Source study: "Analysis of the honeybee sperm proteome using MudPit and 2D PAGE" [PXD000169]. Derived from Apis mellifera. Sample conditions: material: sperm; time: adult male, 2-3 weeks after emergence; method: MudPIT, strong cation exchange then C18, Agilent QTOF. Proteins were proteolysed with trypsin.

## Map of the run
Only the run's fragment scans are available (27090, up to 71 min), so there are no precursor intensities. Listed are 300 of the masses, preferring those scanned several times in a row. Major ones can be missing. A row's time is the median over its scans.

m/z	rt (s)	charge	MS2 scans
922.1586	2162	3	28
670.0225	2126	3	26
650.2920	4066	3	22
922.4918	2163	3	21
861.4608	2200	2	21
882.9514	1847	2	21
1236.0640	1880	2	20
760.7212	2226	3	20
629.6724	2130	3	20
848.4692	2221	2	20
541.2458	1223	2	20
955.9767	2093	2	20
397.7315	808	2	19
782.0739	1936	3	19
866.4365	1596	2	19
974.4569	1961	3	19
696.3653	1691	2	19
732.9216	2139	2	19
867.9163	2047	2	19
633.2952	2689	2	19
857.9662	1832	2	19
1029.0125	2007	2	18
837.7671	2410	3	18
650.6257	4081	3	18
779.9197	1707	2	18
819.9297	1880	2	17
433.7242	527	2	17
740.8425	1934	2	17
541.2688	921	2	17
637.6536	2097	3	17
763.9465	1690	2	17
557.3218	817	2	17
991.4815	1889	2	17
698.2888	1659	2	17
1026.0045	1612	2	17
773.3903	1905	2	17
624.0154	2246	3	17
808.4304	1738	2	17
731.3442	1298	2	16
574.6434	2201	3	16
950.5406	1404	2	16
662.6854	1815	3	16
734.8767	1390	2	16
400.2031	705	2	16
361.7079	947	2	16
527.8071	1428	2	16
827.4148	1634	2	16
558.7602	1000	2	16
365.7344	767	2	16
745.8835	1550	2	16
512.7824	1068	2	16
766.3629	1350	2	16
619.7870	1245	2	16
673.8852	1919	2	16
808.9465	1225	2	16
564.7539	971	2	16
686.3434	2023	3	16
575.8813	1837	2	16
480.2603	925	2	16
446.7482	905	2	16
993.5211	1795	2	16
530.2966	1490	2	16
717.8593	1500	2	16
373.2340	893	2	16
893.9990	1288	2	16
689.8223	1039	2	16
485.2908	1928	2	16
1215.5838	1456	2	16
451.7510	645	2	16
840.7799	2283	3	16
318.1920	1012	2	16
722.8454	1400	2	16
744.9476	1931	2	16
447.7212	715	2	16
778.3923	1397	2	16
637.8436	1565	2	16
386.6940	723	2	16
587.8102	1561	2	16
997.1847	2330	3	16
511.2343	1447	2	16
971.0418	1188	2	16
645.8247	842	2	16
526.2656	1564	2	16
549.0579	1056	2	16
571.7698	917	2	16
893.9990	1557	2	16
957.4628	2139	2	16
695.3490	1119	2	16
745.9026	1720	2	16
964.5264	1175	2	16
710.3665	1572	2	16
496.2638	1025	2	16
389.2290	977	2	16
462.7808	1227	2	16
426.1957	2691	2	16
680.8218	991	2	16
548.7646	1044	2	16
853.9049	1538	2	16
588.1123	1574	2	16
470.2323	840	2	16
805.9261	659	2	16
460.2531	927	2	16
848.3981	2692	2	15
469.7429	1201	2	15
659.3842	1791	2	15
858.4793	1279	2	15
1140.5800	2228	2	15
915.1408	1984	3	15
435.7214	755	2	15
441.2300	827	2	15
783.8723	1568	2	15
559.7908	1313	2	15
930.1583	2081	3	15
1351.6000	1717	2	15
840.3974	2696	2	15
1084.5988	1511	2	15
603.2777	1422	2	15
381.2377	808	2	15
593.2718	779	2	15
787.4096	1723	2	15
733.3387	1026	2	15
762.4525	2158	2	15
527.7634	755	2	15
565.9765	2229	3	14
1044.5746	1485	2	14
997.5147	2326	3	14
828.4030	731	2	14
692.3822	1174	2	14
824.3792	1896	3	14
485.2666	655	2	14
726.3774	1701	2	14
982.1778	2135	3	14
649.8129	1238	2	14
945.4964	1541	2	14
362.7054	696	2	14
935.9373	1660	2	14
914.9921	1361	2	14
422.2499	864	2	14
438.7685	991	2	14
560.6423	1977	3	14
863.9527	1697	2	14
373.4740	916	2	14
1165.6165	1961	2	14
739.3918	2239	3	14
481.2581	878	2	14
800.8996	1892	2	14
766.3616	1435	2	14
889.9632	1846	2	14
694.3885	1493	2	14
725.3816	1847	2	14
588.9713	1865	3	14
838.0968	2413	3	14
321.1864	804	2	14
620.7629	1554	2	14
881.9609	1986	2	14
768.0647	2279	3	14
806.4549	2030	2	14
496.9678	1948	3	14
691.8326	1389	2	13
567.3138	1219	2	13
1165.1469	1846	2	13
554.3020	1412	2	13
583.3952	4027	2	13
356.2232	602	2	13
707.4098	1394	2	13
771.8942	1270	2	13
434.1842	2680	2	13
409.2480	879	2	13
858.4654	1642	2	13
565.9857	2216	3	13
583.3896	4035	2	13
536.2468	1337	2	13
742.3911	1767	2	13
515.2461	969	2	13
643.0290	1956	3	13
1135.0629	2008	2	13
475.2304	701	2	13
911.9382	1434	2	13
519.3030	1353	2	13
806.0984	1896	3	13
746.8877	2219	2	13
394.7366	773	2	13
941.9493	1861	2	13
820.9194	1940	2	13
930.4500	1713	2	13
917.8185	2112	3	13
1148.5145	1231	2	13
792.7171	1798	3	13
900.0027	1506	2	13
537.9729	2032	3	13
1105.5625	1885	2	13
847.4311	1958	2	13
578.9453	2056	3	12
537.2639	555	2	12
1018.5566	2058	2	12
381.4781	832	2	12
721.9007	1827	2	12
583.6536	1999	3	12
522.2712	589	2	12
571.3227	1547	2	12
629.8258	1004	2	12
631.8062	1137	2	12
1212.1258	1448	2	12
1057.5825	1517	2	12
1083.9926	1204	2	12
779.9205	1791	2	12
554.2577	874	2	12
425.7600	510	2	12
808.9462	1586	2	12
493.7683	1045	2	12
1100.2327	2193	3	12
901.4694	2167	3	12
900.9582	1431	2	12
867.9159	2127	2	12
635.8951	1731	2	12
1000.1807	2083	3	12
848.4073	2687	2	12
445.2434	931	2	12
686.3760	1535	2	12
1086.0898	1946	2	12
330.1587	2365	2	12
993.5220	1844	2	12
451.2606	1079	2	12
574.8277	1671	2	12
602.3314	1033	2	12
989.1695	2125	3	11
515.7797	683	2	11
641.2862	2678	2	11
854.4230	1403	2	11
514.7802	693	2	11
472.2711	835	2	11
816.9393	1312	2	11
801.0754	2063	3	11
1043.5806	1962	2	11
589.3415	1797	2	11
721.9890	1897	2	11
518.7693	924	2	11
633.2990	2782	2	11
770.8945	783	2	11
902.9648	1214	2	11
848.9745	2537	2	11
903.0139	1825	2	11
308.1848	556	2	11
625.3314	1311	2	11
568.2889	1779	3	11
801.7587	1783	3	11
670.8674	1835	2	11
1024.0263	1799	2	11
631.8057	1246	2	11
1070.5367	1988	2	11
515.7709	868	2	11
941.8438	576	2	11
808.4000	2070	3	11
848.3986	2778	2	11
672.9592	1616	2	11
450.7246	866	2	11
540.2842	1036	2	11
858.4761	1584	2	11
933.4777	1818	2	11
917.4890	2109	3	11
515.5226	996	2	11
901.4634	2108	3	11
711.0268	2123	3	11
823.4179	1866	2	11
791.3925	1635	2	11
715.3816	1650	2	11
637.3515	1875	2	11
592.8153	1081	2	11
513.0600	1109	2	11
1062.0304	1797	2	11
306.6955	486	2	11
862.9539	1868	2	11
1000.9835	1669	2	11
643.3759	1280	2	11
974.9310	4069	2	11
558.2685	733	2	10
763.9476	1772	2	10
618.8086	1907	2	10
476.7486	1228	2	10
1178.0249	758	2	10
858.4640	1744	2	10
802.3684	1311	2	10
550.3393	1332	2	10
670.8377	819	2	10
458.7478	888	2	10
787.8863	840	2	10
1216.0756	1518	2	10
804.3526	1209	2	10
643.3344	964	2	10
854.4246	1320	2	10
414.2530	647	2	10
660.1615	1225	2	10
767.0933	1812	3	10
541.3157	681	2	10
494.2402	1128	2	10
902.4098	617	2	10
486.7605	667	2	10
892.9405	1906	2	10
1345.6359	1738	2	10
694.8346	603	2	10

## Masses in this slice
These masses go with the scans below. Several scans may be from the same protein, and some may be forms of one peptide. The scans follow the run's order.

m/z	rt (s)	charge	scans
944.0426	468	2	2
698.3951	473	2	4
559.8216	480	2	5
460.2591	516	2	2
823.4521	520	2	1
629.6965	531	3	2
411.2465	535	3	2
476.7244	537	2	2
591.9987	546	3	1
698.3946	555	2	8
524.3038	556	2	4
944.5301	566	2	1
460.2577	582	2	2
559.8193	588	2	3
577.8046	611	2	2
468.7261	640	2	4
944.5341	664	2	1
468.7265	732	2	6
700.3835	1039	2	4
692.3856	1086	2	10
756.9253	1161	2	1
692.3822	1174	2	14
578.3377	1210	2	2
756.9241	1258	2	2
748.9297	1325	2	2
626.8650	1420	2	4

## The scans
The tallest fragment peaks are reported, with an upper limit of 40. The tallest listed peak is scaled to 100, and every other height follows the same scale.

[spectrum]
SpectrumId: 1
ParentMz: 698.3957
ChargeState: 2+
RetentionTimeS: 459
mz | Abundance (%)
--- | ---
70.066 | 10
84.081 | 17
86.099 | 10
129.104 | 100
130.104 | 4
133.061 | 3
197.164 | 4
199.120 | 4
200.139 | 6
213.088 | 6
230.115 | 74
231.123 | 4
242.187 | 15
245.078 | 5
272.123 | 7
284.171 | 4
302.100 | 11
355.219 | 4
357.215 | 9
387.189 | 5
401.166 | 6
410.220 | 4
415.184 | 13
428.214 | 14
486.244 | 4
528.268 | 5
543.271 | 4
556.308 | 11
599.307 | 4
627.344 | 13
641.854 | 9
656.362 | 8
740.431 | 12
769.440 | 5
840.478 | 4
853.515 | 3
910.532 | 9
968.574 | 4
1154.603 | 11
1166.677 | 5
Candidates, best first: {"LKDEGLIAKPTPN": "near certain, 99%"}
Peaks accounted for: imm P 70.066; imm K-NH3 84.081; y1 133.061; int. AK 200.139; y2-NH3 213.088; y2 230.115; b2 242.187; int. DE 245.078; int. DEG 302.100; b3 357.215; int. DEGL 415.184; y4 428.214; b5 543.271; y5 556.308; y6 627.344; y12²⁺ 641.854; b6 656.362; y7 740.431; b7 769.440; b8 840.478; y8 853.515; y9 910.532; b9 968.574; y11 1154.603; b11 1166.677

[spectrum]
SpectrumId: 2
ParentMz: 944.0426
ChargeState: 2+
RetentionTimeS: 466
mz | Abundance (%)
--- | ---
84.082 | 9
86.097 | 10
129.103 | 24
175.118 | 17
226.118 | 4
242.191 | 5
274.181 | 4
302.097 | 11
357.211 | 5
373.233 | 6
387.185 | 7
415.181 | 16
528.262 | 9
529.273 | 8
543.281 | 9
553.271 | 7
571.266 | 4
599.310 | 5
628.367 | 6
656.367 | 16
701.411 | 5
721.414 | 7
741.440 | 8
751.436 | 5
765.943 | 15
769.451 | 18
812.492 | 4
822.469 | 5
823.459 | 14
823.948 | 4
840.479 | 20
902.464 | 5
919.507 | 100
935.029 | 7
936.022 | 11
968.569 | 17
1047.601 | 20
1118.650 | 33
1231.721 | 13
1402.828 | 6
Against scan 1, the neutral mass is about 491.29 Da heavier. Recurring here: scan 1's b2, b3, b5, b6, b7, b8 and b9. Shifted by that mass: scan 1's y2 to 721.414 (y6 here), y4 to 919.507 (y8 here), y5 to 1047.601 (y9 here), y6 to 1118.650 (y10 here), y7 to 1231.721 (y11 here).
Candidates, best first: {"LKDEGLIAKPTPNHVVR": "near certain, 99%"}
Peaks accounted for: imm K-NH3 84.082; imm L/I 86.097; y1 175.118; b2 242.191; y2 274.181; int. DEG 302.097; b3 357.211; int. DEGL 415.181; b5 543.281; a6 628.367; b6 656.367; y13²⁺ 701.411; y6 721.414; a7 741.440; b7-H2O 751.436; y14²⁺ 765.943; b7 769.451; a8 812.492; y7 822.469; y15²⁺ 823.459; y15²⁺ 13C 823.948; b8 840.479; y8-NH3 902.464; y8 919.507; p-H2O²⁺ 935.029; b9 968.569; y9 1047.601; y10 1118.650; y11 1231.721

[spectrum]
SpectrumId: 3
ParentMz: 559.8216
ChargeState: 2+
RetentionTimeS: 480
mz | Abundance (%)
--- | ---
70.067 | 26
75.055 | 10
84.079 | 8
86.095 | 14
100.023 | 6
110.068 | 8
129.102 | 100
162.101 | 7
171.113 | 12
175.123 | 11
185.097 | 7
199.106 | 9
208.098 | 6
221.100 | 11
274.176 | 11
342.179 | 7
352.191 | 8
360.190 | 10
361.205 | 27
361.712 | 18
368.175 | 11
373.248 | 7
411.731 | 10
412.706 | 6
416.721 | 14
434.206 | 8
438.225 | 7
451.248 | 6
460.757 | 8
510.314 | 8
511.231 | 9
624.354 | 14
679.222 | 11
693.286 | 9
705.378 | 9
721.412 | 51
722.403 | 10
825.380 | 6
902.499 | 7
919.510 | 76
Compared with scan 2, this peptide measures about 768.44 Da lighter. The peaks in common include that scan's y1, y6 and y8.
Candidates, best first: {"AKPTPNHVVR": "near certain, 99%"}
Peaks accounted for: imm P 70.067; imm K-NH3 84.079; int. PT-CO 171.113; y1 175.123; int. PT 199.106; y6²⁺ 361.205; y6²⁺ 13C 361.712; y3 373.248; y7²⁺ 411.731; y8-H2O²⁺ 451.248; y4 510.314; y5 624.354; y6 721.412; y6 13C 722.403; y8-NH3 902.499; y8 919.510

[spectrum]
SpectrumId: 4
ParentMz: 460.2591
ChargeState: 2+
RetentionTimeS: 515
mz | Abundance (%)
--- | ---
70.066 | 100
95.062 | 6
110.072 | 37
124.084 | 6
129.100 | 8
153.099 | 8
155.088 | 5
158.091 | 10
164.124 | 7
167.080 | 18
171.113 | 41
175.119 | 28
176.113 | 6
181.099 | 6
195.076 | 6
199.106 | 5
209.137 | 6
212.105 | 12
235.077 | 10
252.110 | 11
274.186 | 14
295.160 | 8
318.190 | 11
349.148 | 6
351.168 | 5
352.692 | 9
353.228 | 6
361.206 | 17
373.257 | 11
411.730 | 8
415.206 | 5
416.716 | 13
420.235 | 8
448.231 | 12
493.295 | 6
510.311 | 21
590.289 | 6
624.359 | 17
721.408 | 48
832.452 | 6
Against scan 3, the neutral mass is about 199.12 Da lighter. Recurring here: that scan's y1, y3, y4, y5, y6, y6²⁺ and y7²⁺.
Candidates, best first: {"PTPNHVVR": "near certain, 99%"}
Peaks accounted for: imm P 70.066; imm H 110.072; y1-NH3 158.091; a2 171.113; y1 175.119; b2-H2O 181.099; b2 199.106; int. PN 212.105; int. NH 252.110; y2 274.186; y6-NH3²⁺ 352.692; y6²⁺ 361.206; y3 373.257; y7²⁺ 411.730; int. PNHV 448.231; y4-NH3 493.295; y4 510.311; y5 624.359; y6 721.408

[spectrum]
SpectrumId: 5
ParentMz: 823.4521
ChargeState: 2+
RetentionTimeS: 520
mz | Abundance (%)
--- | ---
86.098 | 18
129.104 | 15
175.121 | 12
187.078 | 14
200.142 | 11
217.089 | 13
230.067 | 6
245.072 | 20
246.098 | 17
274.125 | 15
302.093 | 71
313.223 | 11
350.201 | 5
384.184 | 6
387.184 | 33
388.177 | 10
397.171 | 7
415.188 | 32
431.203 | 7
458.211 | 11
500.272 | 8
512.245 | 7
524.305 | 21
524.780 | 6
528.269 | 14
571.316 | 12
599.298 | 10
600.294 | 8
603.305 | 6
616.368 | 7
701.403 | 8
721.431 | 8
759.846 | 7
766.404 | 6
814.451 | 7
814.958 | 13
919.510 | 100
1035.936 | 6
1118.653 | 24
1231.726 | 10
Against scan 2, the neutral mass is about 241.18 Da lighter. Shared peaks include that scan's y1, y8, y10, y11 and y13²⁺. Shifted by that mass: scan 2's b5 to 302.093 (b3 here), b6 to 415.188 (b4 here), b7 to 528.269 (b5 here), b8 to 599.298 (b6 here).
Candidates, best first: {"DEGLIAKPTPNHVVR": "near certain, 99%"}
Peaks accounted for: imm L/I 86.098; y1 175.121; int. AK 200.142; a2 217.089; b2 245.072; b3 302.093; int. IAK 313.223; a4 387.184; b4-H2O 397.171; b4 415.188; a5 500.272; y9²⁺ 524.305; b5 528.269; a6 571.316; b6 599.298; b6 13C 600.294; y11²⁺ 616.368; y13²⁺ 701.403; y6 721.431; p-H2O²⁺ 814.451; p-NH3²⁺ 814.958; y8 919.510; y10 1118.653; y11 1231.726

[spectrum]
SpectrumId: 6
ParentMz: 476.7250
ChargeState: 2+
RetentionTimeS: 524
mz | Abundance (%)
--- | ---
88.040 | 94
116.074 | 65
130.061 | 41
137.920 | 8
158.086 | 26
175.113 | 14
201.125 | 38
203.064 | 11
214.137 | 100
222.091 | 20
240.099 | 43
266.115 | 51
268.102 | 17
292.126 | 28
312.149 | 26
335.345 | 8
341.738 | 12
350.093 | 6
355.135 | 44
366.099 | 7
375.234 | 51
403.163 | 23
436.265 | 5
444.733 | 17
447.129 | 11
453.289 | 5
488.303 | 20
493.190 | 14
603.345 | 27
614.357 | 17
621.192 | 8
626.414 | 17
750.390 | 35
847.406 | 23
Candidates, best first: {"DSM[+15.9949]DIISR": "near certain, 99%"}
Peaks accounted for: a1 88.040; y1-NH3 158.086; y1 175.113; b2 203.064; b3 350.093; y3 375.234; b4-H2O 447.129; y4 488.303; y5 603.345; y6 750.390

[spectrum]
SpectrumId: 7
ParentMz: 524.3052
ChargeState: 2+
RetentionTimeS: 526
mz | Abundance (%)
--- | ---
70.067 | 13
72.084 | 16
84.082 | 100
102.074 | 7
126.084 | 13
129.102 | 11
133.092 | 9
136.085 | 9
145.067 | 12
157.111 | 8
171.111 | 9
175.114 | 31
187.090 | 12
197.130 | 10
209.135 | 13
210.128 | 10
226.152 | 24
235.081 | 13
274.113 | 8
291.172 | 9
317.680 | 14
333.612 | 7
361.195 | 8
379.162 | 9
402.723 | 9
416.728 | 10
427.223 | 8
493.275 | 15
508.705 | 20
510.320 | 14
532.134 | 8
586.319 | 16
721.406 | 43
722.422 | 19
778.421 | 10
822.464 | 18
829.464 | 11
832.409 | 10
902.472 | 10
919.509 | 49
Compared with scan 3, this peptide measures about 71.03 Da lighter. Recurring here: scan 3's y4, y6, y6²⁺ and y8.
Candidates, best first: {"KPTPNHVVR": "near certain, 99%"}
Peaks accounted for: imm P 70.067; imm V 72.084; imm K-NH3 84.082; y1-H2O 157.111; y1 175.114; b2-NH3 209.135; b2 226.152; y6²⁺ 361.195; y7-H2O²⁺ 402.723; y4-NH3 493.275; y4 510.320; y6 721.406; y7 822.464; y8-NH3 902.472; y8 919.509

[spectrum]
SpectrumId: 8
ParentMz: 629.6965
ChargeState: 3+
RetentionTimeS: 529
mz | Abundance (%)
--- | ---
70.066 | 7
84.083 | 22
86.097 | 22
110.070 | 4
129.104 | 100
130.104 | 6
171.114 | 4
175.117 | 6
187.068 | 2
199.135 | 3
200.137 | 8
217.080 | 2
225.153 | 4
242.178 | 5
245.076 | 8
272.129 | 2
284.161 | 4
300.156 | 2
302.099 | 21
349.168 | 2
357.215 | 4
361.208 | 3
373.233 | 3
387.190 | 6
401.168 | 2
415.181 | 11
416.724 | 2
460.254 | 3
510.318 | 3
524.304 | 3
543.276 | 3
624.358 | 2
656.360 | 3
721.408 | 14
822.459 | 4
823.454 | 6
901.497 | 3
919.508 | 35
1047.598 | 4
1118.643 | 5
Same neutral mass as scan 2, in a different charge state. Recurring here: that scan's b6, y1, y6, y7, y8, y9, y10 and y15²⁺.
Candidates, best first: {"LKDEGLIAKPTPNHVVR": "near certain, 99%"}
Peaks accounted for: imm P 70.066; imm K-NH3 84.083; imm L/I 86.097; imm H 110.070; y1 175.117; int. EGL 300.156; int. DEG 302.099; b3 357.215; y6²⁺ 361.208; int. DEGL 415.181; y8²⁺ 460.254; y4 510.318; y9²⁺ 524.304; b5 543.276; y5 624.358; b6 656.360; y6 721.408; y7 822.459; y15²⁺ 823.454; y8-H2O 901.497; y8 919.508; y9 1047.598; y10 1118.643

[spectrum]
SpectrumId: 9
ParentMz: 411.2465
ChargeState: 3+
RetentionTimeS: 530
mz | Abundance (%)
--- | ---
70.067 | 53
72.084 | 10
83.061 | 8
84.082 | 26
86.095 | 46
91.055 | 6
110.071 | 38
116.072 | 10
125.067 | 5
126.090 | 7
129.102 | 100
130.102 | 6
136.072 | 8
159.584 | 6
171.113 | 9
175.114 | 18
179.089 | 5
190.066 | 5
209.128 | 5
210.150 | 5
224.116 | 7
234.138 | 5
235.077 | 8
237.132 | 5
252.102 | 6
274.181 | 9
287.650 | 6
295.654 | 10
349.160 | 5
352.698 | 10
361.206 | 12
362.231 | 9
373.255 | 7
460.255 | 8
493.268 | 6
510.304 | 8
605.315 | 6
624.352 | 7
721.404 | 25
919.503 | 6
Relative to scan 3, this peptide measures about 113.09 Da heavier. The peaks in common include scan 3's y3, y5, y6, y6²⁺ and y8.
Candidates, best first: {"IAKPTPNHVVR": "near certain, 99%"}
Peaks accounted for: imm K-NH3 84.082; imm L/I 86.095; imm H 110.071; int. NH-CO 224.116; int. HV 237.132; int. NH 252.102; int. PNH 349.160; y6²⁺ 361.206; y3 373.255; y8²⁺ 460.255; y5 624.352; y6 721.404; y8 919.503

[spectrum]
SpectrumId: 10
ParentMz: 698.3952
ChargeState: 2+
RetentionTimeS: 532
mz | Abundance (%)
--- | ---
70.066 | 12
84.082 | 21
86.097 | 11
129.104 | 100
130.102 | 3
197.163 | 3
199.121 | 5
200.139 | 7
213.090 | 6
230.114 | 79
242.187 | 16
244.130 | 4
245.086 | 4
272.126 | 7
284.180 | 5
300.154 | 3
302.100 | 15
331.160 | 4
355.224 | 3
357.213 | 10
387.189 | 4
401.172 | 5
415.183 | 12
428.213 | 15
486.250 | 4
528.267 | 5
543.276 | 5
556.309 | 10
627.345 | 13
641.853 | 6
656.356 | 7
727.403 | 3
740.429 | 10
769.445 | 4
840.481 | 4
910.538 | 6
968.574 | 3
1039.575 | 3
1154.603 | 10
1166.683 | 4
The same precursor as scan 1. The peaks in common include scan 1's y2, y4, y5, y6, y7, y9, y11 and y12²⁺.
Candidates, best first: {"LKDEGLIAKPTPN": "near certain, 99%"}
Peaks accounted for: imm P 70.066; imm K-NH3 84.082; imm L/I 86.097; int. AK 200.139; y2 230.114; b2 242.187; int. KD 244.130; int. EGL 300.154; int. DEG 302.100; y3 331.160; b3 357.213; int. DEGL 415.183; y4 428.213; b4 486.250; b5 543.276; y5 556.309; y6 627.345; y12²⁺ 641.853; b6 656.356; y7 740.429; b7 769.445; b8 840.481; y9 910.538; b9 968.574; y10 1039.575; y11 1154.603; b11 1166.683

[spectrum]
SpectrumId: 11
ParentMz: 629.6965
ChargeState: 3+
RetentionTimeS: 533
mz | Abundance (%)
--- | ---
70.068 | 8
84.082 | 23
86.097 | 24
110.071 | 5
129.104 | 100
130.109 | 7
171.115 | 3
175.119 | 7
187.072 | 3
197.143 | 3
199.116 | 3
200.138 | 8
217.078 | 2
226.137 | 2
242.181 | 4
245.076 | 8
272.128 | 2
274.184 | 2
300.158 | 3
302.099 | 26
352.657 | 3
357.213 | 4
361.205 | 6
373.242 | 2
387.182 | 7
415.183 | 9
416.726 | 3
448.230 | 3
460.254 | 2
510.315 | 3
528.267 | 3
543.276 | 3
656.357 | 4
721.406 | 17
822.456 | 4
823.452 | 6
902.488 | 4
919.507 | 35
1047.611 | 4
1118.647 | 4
Same precursor as scan 8 and at about the same time. The peaks in common include that scan's y6, y6²⁺, y7, y8, y8²⁺, y9, y10 and y15²⁺.
Candidates, best first: {"LKDEGLIAKPTPNHVVR": "near certain, 99%"}
Peaks accounted for: imm K-NH3 84.082; imm L/I 86.097; imm H 110.071; int. GL 171.115; y1 175.119; int. EG 187.072; int. AK 200.138; int. DE-CO 217.078; b2 242.181; int. DE 245.076; y2 274.184; int. EGL 300.158; int. DEG 302.099; b3 357.213; y6²⁺ 361.205; int. DEGL 415.183; int. PNHV 448.230; y8²⁺ 460.254; y4 510.315; b5 543.276; b6 656.357; y6 721.406; y7 822.456; y15²⁺ 823.452; y8-NH3 902.488; y8 919.507; y9 1047.611; y10 1118.647

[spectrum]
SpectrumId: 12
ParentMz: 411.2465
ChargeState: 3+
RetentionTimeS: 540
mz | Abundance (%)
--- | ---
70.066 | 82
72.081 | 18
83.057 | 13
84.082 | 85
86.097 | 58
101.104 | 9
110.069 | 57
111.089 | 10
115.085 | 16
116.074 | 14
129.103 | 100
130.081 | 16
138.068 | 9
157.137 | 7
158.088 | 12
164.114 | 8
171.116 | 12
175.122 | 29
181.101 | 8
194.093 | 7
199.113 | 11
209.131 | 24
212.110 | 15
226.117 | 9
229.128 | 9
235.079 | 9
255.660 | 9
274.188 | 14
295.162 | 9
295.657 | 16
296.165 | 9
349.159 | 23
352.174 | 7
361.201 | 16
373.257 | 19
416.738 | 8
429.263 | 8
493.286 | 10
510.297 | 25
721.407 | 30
The same precursor as scan 9 and at about the same time. The peaks in common include that scan's y3, y6 and y6²⁺.
Candidates, best first: {"IAKPTPNHVVR": "near certain, 99%"}
Peaks accounted for: imm P 70.066; imm V 72.081; imm K-NH3 84.082; imm L/I 86.097; imm K 101.104; imm H 110.069; a2 157.137; y1-NH3 158.088; y1 175.122; y4²⁺ 255.660; y2 274.188; int. PNH 349.159; y6²⁺ 361.201; y3 373.257; y4-NH3 493.286; y4 510.297; y6 721.407

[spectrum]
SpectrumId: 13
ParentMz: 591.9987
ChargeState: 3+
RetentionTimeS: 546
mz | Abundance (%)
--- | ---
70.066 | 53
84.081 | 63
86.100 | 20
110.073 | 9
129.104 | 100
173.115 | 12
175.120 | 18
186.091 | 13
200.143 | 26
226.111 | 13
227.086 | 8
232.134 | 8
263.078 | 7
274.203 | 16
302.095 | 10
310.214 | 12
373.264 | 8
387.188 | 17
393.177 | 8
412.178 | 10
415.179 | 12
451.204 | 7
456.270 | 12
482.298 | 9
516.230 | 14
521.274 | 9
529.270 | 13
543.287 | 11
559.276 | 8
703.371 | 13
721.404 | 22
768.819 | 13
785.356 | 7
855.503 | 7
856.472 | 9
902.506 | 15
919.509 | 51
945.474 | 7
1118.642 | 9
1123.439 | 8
Relative to scan 8, this peptide measures about 113.09 Da lighter. Recurring here: scan 8's y1, y6, y8 and y10.
Candidates, best first: {"KDEGLIAKPTPNHVVR": "very likely, 85%"}
Peaks accounted for: imm P 70.066; imm K-NH3 84.081; imm H 110.073; y1 175.120; b2-H2O 226.111; int. DEG 302.095; y3 373.264; b4-H2O 412.178; int. DEGL 415.179; b5 543.287; y6 721.404; b8 855.503; y8-NH3 902.506; y8 919.509; y10 1118.642

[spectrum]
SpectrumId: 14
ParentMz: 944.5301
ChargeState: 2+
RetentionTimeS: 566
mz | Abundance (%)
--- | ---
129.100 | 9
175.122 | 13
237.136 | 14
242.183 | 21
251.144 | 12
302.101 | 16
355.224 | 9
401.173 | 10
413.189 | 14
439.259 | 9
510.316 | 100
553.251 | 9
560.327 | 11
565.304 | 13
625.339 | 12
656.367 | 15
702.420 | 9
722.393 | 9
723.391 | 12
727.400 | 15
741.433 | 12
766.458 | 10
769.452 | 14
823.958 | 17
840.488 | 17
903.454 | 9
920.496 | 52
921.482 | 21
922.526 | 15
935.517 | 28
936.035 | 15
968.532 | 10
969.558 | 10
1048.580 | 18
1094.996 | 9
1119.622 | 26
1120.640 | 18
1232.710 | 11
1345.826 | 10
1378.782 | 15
Against scan 2, the neutral mass is about 0.97 Da heavier. The peaks in common include that scan's b6, b7, b8 and y1. Shifted by that mass: that scan's y6 to 722.393, y8 to 920.496, y9 to 1048.580, y10 to 1119.622, y11 to 1232.710.
Candidates, best first: {"LKDEGLIAKPTPN[+0.9840]HVVR": "near certain, 98%"}
Peaks accounted for: y1 175.122; int. HV 237.136; b2 242.183; int. DEG 302.101; y4 510.316; y10²⁺ 560.327; y5 625.339; b6 656.367; y6 722.393; y14²⁺ 766.458; b7 769.452; y15²⁺ 823.958; b8 840.488; y8-NH3 903.454; y8 920.496; p-H2O²⁺ 935.517; p-NH3²⁺ 936.035; y9 1048.580; y10 1119.622; y10 13C 1120.640; y11 1232.710; y12 1345.826; b13 1378.782

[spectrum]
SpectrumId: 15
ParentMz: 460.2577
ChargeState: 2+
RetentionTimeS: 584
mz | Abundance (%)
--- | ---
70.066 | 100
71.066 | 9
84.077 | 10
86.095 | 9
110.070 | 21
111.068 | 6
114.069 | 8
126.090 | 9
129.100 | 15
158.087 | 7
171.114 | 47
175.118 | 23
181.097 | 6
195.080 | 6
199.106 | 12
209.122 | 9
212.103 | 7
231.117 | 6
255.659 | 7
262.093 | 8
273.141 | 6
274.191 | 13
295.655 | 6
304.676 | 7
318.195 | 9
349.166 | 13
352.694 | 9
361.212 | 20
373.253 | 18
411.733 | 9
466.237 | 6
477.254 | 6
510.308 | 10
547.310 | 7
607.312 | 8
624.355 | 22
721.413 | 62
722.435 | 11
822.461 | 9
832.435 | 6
The same precursor as scan 4. The peaks in common include scan 4's y1, y2, y3, y4, y5, y6, y6²⁺ and y7²⁺.
Candidates, best first: {"PTPNHVVR": "near certain, 99%"}
Peaks accounted for: imm P 70.066; imm H 110.070; y1-NH3 158.087; a2 171.114; y1 175.118; b2-H2O 181.097; b2 199.106; int. PN 212.103; y4²⁺ 255.659; y2 274.191; int. PNH 349.166; y6-NH3²⁺ 352.694; y6²⁺ 361.212; y3 373.253; y7²⁺ 411.733; y4 510.308; y5-NH3 607.312; y5 624.355; y6 721.413; y7 822.461

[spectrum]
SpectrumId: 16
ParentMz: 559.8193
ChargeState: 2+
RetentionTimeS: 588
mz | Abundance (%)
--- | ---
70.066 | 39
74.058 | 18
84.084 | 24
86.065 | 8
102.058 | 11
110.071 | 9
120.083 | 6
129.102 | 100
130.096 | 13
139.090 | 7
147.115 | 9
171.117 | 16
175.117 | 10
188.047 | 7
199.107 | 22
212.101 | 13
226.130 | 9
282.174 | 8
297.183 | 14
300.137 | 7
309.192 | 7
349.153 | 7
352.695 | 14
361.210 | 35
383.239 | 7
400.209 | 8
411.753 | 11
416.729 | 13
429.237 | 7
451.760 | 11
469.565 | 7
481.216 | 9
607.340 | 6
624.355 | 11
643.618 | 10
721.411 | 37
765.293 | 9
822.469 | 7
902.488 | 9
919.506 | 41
Same precursor as scan 3, but 2 min later. Shared peaks include that scan's y1, y5, y6, y6²⁺ and y8.
Candidates, best first: {"AKPTPNHVVR": "very likely, 90%"}
Peaks accounted for: imm P 70.066; imm T 74.058; imm H 110.071; y1 175.117; b3 297.183; y6-NH3²⁺ 352.695; y6²⁺ 361.210; y5-NH3 607.340; y5 624.355; y6 721.411; y7 822.469; y8-NH3 902.488; y8 919.506

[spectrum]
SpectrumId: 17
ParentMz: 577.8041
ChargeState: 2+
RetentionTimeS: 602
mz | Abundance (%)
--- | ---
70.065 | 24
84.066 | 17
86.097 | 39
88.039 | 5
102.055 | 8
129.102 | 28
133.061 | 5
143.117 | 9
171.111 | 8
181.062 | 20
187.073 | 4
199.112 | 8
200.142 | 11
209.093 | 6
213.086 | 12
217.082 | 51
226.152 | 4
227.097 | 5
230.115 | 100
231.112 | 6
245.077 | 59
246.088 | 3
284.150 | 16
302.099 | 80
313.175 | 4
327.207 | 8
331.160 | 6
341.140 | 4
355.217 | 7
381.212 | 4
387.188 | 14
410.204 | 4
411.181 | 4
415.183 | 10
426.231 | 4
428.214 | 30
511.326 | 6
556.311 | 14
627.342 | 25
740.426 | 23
Against scan 10, the neutral mass is about 241.18 Da lighter. Recurring here: scan 10's y2, y3, y4, y5, y6 and y7. Moved by the same mass: that scan's b5 to 302.099 (b3 here), b6 to 415.183 (b4 here).
Candidates, best first: {"DEGLIAKPTPN": "near certain, 99%"}
Peaks accounted for: imm P 70.065; imm L/I 86.097; a1 88.039; imm E 102.055; y1 133.061; int. GL-CO 143.117; int. GL 171.111; int. EG 187.073; int. AK 200.142; y2-NH3 213.086; a2 217.082; int. KP 226.152; y2 230.115; b2 245.077; b3 302.099; int. KPT 327.207; y3 331.160; a4 387.188; y4-H2O 410.204; y4-NH3 411.181; b4 415.183; y4 428.214; y5 556.311; y6 627.342; y7 740.426

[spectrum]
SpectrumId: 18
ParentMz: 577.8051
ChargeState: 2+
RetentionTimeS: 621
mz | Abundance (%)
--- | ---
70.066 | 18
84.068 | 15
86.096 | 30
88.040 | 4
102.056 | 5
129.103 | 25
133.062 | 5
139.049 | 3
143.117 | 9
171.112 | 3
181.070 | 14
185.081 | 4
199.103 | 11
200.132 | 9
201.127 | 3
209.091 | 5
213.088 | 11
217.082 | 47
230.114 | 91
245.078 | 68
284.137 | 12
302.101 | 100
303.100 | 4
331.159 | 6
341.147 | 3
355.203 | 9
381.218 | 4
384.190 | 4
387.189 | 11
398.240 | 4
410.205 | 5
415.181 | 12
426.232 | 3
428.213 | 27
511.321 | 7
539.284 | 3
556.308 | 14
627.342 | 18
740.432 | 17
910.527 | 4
Same precursor as scan 17 and at about the same time. The peaks in common include scan 17's b4, y1, y2, y3, y4, y5, y6 and y7.
Candidates, best first: {"DEGLIAKPTPN": "near certain, 99%"}
Peaks accounted for: imm P 70.066; imm L/I 86.096; a1 88.040; imm E 102.056; y1 133.062; int. GL-CO 143.117; int. GL 171.112; y2-NH3 213.088; a2 217.082; y2 230.114; b2 245.078; b3 302.101; b3 13C 303.100; y3 331.159; b7-H2O²⁺ 355.203; a4 387.189; int. AKPT 398.240; y4-H2O 410.205; b4 415.181; y4 428.213; y5-NH3 539.284; y5 556.308; y6 627.342; y7 740.432; y9 910.527

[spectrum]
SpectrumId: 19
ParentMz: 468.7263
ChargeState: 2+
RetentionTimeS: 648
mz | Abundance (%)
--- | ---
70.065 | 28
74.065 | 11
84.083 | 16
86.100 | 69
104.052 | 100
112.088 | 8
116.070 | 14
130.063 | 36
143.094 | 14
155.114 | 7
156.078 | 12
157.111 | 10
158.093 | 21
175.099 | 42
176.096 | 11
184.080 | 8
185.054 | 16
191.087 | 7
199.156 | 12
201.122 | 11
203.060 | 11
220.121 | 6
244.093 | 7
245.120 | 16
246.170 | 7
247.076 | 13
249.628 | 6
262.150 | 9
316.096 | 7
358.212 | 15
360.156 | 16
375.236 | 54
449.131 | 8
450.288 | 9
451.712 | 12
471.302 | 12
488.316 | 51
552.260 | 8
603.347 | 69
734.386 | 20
Relative to scan 6, the neutral mass is about 16.00 Da lighter. Shared peaks include that scan's b2, y3 and y5. Shifted by that mass: scan 6's y6 to 734.386.
Candidates, best first: {"DSMDIISR": "near certain, 99%"}
Peaks accounted for: imm M 104.052; imm R-NH3 112.088; y1-H2O 157.111; y1-NH3 158.093; b2-H2O 185.054; int. IS 201.122; b2 203.060; y2-NH3 245.120; int. MD 247.076; y2 262.150; b3-H2O 316.096; y3-NH3 358.212; int. MDI 360.156; y3 375.236; b4 449.131; y4-NH3 471.302; y4 488.316; y5 603.347; y6 734.386

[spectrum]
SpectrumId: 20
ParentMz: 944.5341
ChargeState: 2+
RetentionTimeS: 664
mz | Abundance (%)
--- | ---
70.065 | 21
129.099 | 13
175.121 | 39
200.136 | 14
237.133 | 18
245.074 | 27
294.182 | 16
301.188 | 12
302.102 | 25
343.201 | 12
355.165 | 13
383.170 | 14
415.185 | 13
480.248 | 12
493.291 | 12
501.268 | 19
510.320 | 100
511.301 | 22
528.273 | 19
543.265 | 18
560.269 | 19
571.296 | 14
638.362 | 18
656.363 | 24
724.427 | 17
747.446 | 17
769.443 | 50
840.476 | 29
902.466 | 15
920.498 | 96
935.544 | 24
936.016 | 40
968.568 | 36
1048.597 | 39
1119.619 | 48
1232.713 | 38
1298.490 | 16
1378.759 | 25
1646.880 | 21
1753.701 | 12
Same precursor as scan 14, but 2 min later. Shared peaks include scan 14's b8, b13, y1, y4, y8, y9, y10 and y11.
Candidates, best first: {"LKDEGLIAKPTPN[+0.9840]HVVR": "near certain, 98%"}
Peaks accounted for: imm P 70.065; y1 175.121; int. AK 200.136; int. HV 237.133; int. DE 245.074; int. DEG 302.102; int. DEGL 415.185; y4-NH3 493.291; y4 510.320; b5 543.265; b6-H2O 638.362; b6 656.363; b7 769.443; b8 840.476; y8-H2O 902.466; y8 920.498; p-H2O²⁺ 935.544; p-NH3²⁺ 936.016; b9 968.568; y9 1048.597; y10 1119.619; y11 1232.713; b13 1378.759; y15 1646.880

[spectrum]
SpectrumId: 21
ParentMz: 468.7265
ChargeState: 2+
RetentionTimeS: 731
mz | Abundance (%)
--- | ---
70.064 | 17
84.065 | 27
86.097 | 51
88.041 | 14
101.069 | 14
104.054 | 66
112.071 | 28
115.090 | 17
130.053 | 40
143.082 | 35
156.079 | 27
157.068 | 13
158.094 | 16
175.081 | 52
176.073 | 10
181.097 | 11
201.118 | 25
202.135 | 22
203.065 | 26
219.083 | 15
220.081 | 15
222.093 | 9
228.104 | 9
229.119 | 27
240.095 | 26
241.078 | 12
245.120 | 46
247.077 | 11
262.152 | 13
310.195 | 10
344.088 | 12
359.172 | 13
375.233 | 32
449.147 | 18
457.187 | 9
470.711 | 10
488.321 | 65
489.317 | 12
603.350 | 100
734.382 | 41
Same precursor as scan 19. Recurring here: scan 19's b2, y2, y3, y4, y5 and y6.
Candidates, best first: {"DSMDIISR": "near certain, 99%"}
Peaks accounted for: imm L/I 86.097; a1 88.041; imm M 104.054; y1-NH3 158.094; b2 203.065; int. SM 219.083; int. DI 229.119; y2-NH3 245.120; int. MD 247.077; y2 262.152; y6-NH3²⁺ 359.172; y3 375.233; b4 449.147; y4 488.321; y4 13C 489.317; y5 603.350; y6 734.382

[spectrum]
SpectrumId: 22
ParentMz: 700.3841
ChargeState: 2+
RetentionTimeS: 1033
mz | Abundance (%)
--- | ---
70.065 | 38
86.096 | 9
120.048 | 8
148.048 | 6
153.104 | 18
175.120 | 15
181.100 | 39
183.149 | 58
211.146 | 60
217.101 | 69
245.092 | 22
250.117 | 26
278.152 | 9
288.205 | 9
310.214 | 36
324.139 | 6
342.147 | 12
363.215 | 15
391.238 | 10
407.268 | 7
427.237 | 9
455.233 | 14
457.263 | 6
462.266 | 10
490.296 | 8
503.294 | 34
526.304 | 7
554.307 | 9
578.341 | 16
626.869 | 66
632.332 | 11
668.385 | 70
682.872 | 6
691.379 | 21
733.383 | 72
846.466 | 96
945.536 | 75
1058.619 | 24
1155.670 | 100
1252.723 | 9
Candidates, best first: {"M[+15.9949]PPLVITESQIR": "near certain, 99%"}
Peaks accounted for: imm P 70.065; imm L/I 86.096; a1 120.048; y1 175.120; b2-CH4SO 181.100; int. PL-CO 183.149; int. PL 211.146; a2 217.101; b2 245.092; b3-CH4SO 278.152; y2 288.205; int. PLV 310.214; b3-H2O 324.139; b3 342.147; b4-CH4SO 391.238; int. PPLV 407.268; a4 427.237; b4 455.233; b5-CH4SO 490.296; y4 503.294; a5 526.304; b5 554.307; y10²⁺ 578.341; y11²⁺ 626.869; y5 632.332; p-CH4SO²⁺ 668.385; p-H2O²⁺ 691.379; y6 733.383; y7 846.466; y8 945.536; y9 1058.619; y10 1155.670; y11 1252.723

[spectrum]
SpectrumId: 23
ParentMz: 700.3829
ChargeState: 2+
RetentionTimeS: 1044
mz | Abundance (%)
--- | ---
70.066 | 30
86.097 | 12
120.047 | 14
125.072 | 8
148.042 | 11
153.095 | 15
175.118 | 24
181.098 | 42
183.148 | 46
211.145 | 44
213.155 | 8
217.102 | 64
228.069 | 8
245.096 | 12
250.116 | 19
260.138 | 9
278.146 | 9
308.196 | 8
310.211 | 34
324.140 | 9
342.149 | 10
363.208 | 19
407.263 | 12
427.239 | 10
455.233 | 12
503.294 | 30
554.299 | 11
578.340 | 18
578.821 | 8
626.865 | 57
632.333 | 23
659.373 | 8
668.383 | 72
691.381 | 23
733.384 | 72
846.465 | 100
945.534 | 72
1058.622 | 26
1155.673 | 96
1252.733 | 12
Same precursor as scan 22 and at about the same time. Recurring here: scan 22's y6, y7, y8, y9, y10, y10²⁺, y11 and y11²⁺.
Candidates, best first: {"M[+15.9949]PPLVITESQIR": "near certain, 99%"}
Peaks accounted for: imm P 70.066; imm L/I 86.097; a1 120.047; y1 175.118; b2-CH4SO 181.098; int. PL-CO 183.148; int. PL 211.145; int. LV 213.155; a2 217.102; b2 245.096; b3-CH4SO 278.146; int. PPL 308.196; int. PLV 310.211; b3-H2O 324.140; b3 342.149; int. PPLV 407.263; a4 427.239; b4 455.233; y4 503.294; b5 554.299; y10²⁺ 578.340; y11²⁺ 626.865; y5 632.333; p-CH4SO²⁺ 668.383; p-H2O²⁺ 691.381; y6 733.384; y7 846.465; y8 945.534; y9 1058.622; y10 1155.673; y11 1252.733

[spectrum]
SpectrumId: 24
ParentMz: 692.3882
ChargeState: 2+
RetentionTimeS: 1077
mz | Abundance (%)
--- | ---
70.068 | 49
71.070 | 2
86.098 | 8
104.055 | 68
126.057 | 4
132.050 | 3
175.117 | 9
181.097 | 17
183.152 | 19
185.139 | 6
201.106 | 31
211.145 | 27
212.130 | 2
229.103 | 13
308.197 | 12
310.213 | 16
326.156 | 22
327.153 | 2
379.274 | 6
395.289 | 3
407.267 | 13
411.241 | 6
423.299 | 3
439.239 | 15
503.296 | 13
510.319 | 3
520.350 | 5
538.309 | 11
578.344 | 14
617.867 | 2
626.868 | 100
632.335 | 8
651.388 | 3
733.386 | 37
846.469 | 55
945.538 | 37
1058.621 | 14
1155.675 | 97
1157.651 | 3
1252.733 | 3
Compared with scan 23, this peptide measures about 15.99 Da lighter. Shared peaks include scan 23's y6, y7, y8, y9, y10, y10²⁺, y11 and y11²⁺. Moved by the same mass: that scan's b2 to 229.103, b3 to 326.156, b4 to 439.239, b5 to 538.309.
Candidates, best first: {"MPPLVITESQIR": "near certain, 99%"}
Peaks accounted for: imm P 70.068; imm P 13C 71.070; imm L/I 86.098; imm M 104.055; y1 175.117; int. PL-CO 183.152; a2 201.106; int. PL 211.145; b2 229.103; int. PPL 308.197; int. PLV 310.213; b3 326.156; b3 13C 327.153; int. PPLV 407.267; a4 411.241; int. PLVI 423.299; b4 439.239; y4 503.296; a5 510.319; int. PPLVI 520.350; b5 538.309; y10²⁺ 578.344; y11-H2O²⁺ 617.867; y11²⁺ 626.868; y5 632.335; b6 651.388; y6 733.386; y7 846.469; y8 945.538; y9 1058.621; y10 1155.675; y11 1252.733

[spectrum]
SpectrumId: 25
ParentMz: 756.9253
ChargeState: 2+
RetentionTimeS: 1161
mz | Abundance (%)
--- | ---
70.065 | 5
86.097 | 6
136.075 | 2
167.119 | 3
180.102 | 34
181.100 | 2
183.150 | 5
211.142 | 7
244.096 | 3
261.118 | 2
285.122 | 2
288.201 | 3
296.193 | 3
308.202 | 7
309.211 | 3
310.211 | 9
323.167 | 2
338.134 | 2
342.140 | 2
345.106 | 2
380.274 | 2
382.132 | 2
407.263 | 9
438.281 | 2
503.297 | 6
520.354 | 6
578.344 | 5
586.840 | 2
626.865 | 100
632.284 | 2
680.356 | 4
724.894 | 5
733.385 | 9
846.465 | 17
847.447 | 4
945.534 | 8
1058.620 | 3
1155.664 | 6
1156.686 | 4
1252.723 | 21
Relative to scan 22, the neutral mass is about 113.08 Da heavier. The peaks in common include scan 22's y6, y7, y8, y9, y10, y10²⁺, y11 and y11²⁺.
Candidates, best first: {"LM[+15.9949]PPLVITESQIR": "near certain, 99%"}
Peaks accounted for: imm P 70.065; imm L/I 86.097; int. PL-CO 183.150; int. PL 211.142; y2 288.201; int. PLV 310.211; int. PPLV 407.263; y4 503.297; int. PPLVI 520.354; y10²⁺ 578.344; y11²⁺ 626.865; y6 733.385; y7 846.465; y8 945.534; y9 1058.620; y10 1155.664; y10 13C 1156.686; y11 1252.723

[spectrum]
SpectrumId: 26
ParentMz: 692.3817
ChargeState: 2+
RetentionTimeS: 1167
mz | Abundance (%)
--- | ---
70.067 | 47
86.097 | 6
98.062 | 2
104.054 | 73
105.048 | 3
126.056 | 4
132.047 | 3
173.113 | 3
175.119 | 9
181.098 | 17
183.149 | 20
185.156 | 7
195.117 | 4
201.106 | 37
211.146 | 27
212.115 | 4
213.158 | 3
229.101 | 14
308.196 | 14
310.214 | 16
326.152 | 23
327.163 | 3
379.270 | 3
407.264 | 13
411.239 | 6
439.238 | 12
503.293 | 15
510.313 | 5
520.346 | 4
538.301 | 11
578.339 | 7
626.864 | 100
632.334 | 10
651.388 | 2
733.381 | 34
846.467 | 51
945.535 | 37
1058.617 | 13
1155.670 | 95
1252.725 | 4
The same precursor as scan 24, but 2 min later. Shared peaks include that scan's y6, y7, y8, y9, y10, y10²⁺, y11 and y11²⁺.
Candidates, best first: {"MPPLVITESQIR": "near certain, 99%"}
Peaks accounted for: imm P 70.067; imm L/I 86.097; imm M 104.054; y1 175.119; int. PL-CO 183.149; a2 201.106; int. PL 211.146; int. LV 213.158; b2 229.101; int. PPL 308.196; int. PLV 310.214; b3 326.152; int. PPLV 407.264; a4 411.239; b4 439.238; y4 503.293; a5 510.313; int. PPLVI 520.346; b5 538.301; y10²⁺ 578.339; y11²⁺ 626.864; y5 632.334; b6 651.388; y6 733.381; y7 846.467; y8 945.535; y9 1058.617; y10 1155.670; y11 1252.725

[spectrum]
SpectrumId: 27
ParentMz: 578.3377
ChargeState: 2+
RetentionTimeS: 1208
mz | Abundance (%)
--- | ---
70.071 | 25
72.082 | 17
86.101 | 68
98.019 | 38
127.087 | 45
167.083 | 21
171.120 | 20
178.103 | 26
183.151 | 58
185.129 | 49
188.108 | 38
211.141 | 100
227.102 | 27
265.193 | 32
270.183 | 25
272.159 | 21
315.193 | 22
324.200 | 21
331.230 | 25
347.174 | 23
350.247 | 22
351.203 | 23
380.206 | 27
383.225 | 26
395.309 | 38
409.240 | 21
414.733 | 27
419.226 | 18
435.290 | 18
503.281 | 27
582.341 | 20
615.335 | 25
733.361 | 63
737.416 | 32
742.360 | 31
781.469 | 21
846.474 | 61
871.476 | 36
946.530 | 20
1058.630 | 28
Against scan 26, this peptide measures about 228.09 Da lighter. Recurring here: scan 26's y4, y7 and y9.
Candidates, best first: {"PLVITESQIR": "near certain, 99%"}
Peaks accounted for: imm V 72.082; a2 183.151; b2 211.141; y2-H2O 270.183; y7-H2O²⁺ 414.733; y4 503.281; y6 733.361; y7 846.474; y9 1058.630

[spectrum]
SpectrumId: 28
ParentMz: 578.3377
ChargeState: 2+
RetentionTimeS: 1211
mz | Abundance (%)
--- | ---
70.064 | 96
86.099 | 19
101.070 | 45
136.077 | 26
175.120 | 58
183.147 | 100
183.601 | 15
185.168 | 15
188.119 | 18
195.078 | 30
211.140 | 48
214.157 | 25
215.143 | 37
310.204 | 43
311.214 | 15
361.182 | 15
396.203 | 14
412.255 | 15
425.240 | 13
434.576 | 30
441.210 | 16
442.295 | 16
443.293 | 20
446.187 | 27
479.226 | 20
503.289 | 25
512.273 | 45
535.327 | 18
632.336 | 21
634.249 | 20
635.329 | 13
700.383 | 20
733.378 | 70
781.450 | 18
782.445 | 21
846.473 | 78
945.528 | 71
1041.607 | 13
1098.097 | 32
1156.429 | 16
Same precursor as scan 27 and at about the same time. The peaks in common include that scan's b2, y4, y6 and y7.
Candidates, best first: {"PLVITESQIR": "near certain, 99%"}
Peaks accounted for: imm P 70.064; imm L/I 86.099; imm Q 101.070; y1 175.120; a2 183.147; b2 211.140; b3 310.204; int. TESQ 446.187; y4 503.289; y5 632.336; y6 733.378; y7 846.473; y8 945.528; y9-NH3 1041.607

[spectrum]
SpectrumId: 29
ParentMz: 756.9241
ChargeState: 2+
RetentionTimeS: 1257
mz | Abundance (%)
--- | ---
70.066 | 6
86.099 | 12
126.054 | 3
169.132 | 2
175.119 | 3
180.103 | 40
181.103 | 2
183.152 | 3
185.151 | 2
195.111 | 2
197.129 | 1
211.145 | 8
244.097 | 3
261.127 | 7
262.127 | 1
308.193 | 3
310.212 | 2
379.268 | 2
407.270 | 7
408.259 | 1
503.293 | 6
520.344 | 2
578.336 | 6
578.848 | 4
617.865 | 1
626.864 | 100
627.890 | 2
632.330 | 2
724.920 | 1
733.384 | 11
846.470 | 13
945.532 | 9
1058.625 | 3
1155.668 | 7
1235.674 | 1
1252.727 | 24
The same precursor as scan 25, but 2 min later. The peaks in common include scan 25's y6, y7, y8, y9, y10, y10²⁺, y11 and y11²⁺.
Candidates, best first: {"LM[+15.9949]PPLVITESQIR": "near certain, 99%"}
Peaks accounted for: imm P 70.066; imm L/I 86.099; y1 175.119; int. PL-CO 183.152; int. PP 195.111; b2-CH4SO 197.129; int. PL 211.145; b2 261.127; b2 13C 262.127; int. PPL 308.193; int. PLV 310.212; int. PPLV 407.270; y4 503.293; int. PPLVI 520.344; y10²⁺ 578.336; y11-H2O²⁺ 617.865; y11²⁺ 626.864; y5 632.330; p-CH4SO²⁺ 724.920; y6 733.384; y7 846.470; y8 945.532; y9 1058.625; y10 1155.668; y11-NH3 1235.674; y11 1252.727

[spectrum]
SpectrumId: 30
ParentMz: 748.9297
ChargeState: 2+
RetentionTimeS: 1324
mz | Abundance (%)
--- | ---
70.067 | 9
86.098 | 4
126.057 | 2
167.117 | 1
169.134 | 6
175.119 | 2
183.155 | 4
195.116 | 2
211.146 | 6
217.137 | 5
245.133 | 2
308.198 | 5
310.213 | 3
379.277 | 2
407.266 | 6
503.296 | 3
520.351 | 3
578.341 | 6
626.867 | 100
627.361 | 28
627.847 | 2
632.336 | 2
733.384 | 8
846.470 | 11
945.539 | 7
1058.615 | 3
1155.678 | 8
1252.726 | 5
Relative to scan 29, this peptide measures about 15.99 Da lighter. Recurring here: that scan's y6, y7, y8, y9, y10, y10²⁺, y11 and y11²⁺. Shifted by that mass: scan 29's b2 to 245.133.
Candidates, best first: {"LMPPLVITESQIR": "near certain, 99%"}
Peaks accounted for: imm P 70.067; imm L/I 86.098; int. PP-CO 167.117; y1 175.119; int. PP 195.116; int. PL 211.146; a2 217.137; b2 245.133; int. PPL 308.198; int. PLV 310.213; int. PPLV 407.266; y4 503.296; int. PPLVI 520.351; y10²⁺ 578.341; y11²⁺ 626.867; y11²⁺ 13C 627.361; y5 632.336; y6 733.384; y7 846.470; y8 945.539; y9 1058.615; y10 1155.678; y11 1252.726

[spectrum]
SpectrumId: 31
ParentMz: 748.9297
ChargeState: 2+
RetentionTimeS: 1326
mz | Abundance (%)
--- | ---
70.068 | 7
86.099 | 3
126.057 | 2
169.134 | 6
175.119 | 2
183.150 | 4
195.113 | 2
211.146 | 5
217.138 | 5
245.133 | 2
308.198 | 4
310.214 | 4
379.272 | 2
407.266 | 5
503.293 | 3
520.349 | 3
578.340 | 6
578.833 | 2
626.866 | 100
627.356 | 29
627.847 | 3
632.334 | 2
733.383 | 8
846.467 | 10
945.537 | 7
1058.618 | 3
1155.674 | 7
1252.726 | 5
The same precursor as scan 30 and at about the same time. Shared peaks include that scan's y6, y7, y8, y9, y10, y10²⁺, y11 and y11²⁺.
Candidates, best first: {"LMPPLVITESQIR": "near certain, 99%"}
Peaks accounted for: y1 175.119; int. PL-CO 183.150; int. PP 195.113; int. PL 211.146; a2 217.138; b2 245.133; int. PPL 308.198; int. PLV 310.214; int. PPLV 407.266; y4 503.293; int. PPLVI 520.349; y10²⁺ 578.340; y10²⁺ 13C 578.833; y11²⁺ 626.866; y5 632.334; y6 733.383; y7 846.467; y8 945.537; y9 1058.618; y10 1155.674; y11 1252.726

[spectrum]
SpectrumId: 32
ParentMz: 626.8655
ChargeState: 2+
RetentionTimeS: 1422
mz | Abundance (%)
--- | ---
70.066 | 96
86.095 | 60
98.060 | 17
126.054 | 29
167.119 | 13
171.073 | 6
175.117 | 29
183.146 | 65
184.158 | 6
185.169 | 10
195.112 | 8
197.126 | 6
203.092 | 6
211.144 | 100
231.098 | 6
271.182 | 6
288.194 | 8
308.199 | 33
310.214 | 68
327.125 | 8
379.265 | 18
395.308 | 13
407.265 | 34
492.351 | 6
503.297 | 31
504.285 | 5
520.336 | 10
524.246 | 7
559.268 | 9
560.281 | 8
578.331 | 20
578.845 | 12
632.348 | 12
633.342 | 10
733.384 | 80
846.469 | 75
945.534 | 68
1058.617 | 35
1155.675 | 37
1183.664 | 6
Compared with scan 27, this peptide measures about 97.06 Da heavier. The peaks in common include scan 27's y7 and y9. Shifted by that mass: scan 27's b2 to 308.199 (b3 here).
Candidates, best first: {"PPLVITESQIR": "near certain, 99%"}
Peaks accounted for: imm P 70.066; imm L/I 86.095; a2 167.119; y1 175.117; int. PL-CO 183.146; b2 195.112; int. PL 211.144; int. TE 231.098; y2-NH3 271.182; y2 288.194; b3 308.199; int. PLV 310.214; a4 379.265; b4 407.265; a5 492.351; y4 503.297; b5 520.336; y10²⁺ 578.331; y5 632.348; y5 13C 633.342; y6 733.384; y7 846.469; y8 945.534; y9 1058.617; y10 1155.675

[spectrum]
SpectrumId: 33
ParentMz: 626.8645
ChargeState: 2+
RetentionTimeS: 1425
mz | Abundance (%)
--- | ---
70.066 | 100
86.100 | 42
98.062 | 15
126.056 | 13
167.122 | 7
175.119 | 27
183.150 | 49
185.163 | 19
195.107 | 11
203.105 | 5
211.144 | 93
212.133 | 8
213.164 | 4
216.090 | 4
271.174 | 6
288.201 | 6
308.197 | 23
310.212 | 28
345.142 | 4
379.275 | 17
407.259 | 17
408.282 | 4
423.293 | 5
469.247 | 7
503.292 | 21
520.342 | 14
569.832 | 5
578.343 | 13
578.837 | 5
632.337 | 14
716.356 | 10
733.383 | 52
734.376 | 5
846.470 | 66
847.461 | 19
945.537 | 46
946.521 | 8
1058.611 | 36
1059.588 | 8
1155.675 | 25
The same precursor as scan 32 and at about the same time. Recurring here: that scan's y4, y5, y6, y7, y8, y9, y10 and y10²⁺.
Candidates, best first: {"PPLVITESQIR": "near certain, 99%"}
Peaks accounted for: imm P 70.066; a2 167.122; y1 175.119; int. PL-CO 183.150; int. PL 211.144; y2-NH3 271.174; y2 288.201; b3 308.197; int. PLV 310.212; int. ESQ 345.142; a4 379.275; b4 407.259; int. PLVI 423.293; y4 503.292; b5 520.342; y10-NH3²⁺ 569.832; y10²⁺ 578.343; y10²⁺ 13C 578.837; y5 632.337; y6-NH3 716.356; y6 733.383; y6 13C 734.376; y7 846.470; y7 13C 847.461; y8 945.537; y9 1058.611; y10 1155.675

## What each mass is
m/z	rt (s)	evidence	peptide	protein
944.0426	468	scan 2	LKDEGLIAKPTPNHVVR	Ornithine aminotransferase, mitochondrial (A0A7M7IW91)
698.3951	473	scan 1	LKDEGLIAKPTPN	Ornithine aminotransferase, mitochondrial (A0A7M7IW91)
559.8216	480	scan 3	AKPTPNHVVR	Ornithine aminotransferase, mitochondrial (A0A7M7IW91)
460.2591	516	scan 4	PTPNHVVR	Ornithine aminotransferase, mitochondrial (A0A7M7IW91)
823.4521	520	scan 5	DEGLIAKPTPNHVVR	Ornithine aminotransferase, mitochondrial (A0A7M7IW91)
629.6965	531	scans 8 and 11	LKDEGLIAKPTPNHVVR	Ornithine aminotransferase, mitochondrial (A0A7M7IW91)
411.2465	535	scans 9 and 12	IAKPTPNHVVR	Ornithine aminotransferase, mitochondrial (A0A7M7IW91)
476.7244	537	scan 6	DSM[+15.9949]DIISR	Ornithine aminotransferase, mitochondrial (A0A7M7IW91)
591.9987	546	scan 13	KDEGLIAKPTPNHVVR	Ornithine aminotransferase, mitochondrial (A0A7M7IW91)
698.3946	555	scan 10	LKDEGLIAKPTPN	Ornithine aminotransferase, mitochondrial (A0A7M7IW91)
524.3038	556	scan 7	KPTPNHVVR	Ornithine aminotransferase, mitochondrial (A0A7M7IW91)
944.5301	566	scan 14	LKDEGLIAKPTPN[+0.9840]HVVR	Ornithine aminotransferase, mitochondrial (A0A7M7IW91)
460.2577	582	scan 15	PTPNHVVR	Ornithine aminotransferase, mitochondrial (A0A7M7IW91)
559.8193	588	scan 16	AKPTPNHVVR	Ornithine aminotransferase, mitochondrial (A0A7M7IW91)
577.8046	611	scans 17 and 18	DEGLIAKPTPN	Ornithine aminotransferase, mitochondrial (A0A7M7IW91)
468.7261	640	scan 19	DSMDIISR	Ornithine aminotransferase, mitochondrial (A0A7M7IW91)
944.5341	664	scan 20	LKDEGLIAKPTPN[+0.9840]HVVR	Ornithine aminotransferase, mitochondrial (A0A7M7IW91)
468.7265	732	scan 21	DSMDIISR	Ornithine aminotransferase, mitochondrial (A0A7M7IW91)
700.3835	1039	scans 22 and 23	M[+15.9949]PPLVITESQIR	Ornithine aminotransferase, mitochondrial (A0A7M7IW91)
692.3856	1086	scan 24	MPPLVITESQIR	Ornithine aminotransferase, mitochondrial (A0A7M7IW91)
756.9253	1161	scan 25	LM[+15.9949]PPLVITESQIR	Ornithine aminotransferase, mitochondrial (A0A7M7IW91)
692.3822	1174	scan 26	MPPLVITESQIR	Ornithine aminotransferase, mitochondrial (A0A7M7IW91)
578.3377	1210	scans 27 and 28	PLVITESQIR	Ornithine aminotransferase, mitochondrial (A0A7M7IW91)
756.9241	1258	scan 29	LM[+15.9949]PPLVITESQIR	Ornithine aminotransferase, mitochondrial (A0A7M7IW91)
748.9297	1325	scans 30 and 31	LMPPLVITESQIR	Ornithine aminotransferase, mitochondrial (A0A7M7IW91)
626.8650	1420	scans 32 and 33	PPLVITESQIR	Ornithine aminotransferase, mitochondrial (A0A7M7IW91)

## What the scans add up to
- Scans 1, 2, 3, 4, 5, 6, 7, 8, 9, 10, 11, 12, 13, 14, 15, 16, 17, 18, 19, 20, 21, 22, 23, 24, 25, 26, 27, 28, 29, 30, 31, 32 and 33: 14 peptides of Ornithine aminotransferase, mitochondrial (410582, A0A7M7IW91). These scans cover residues 445-482 of its 490 residues.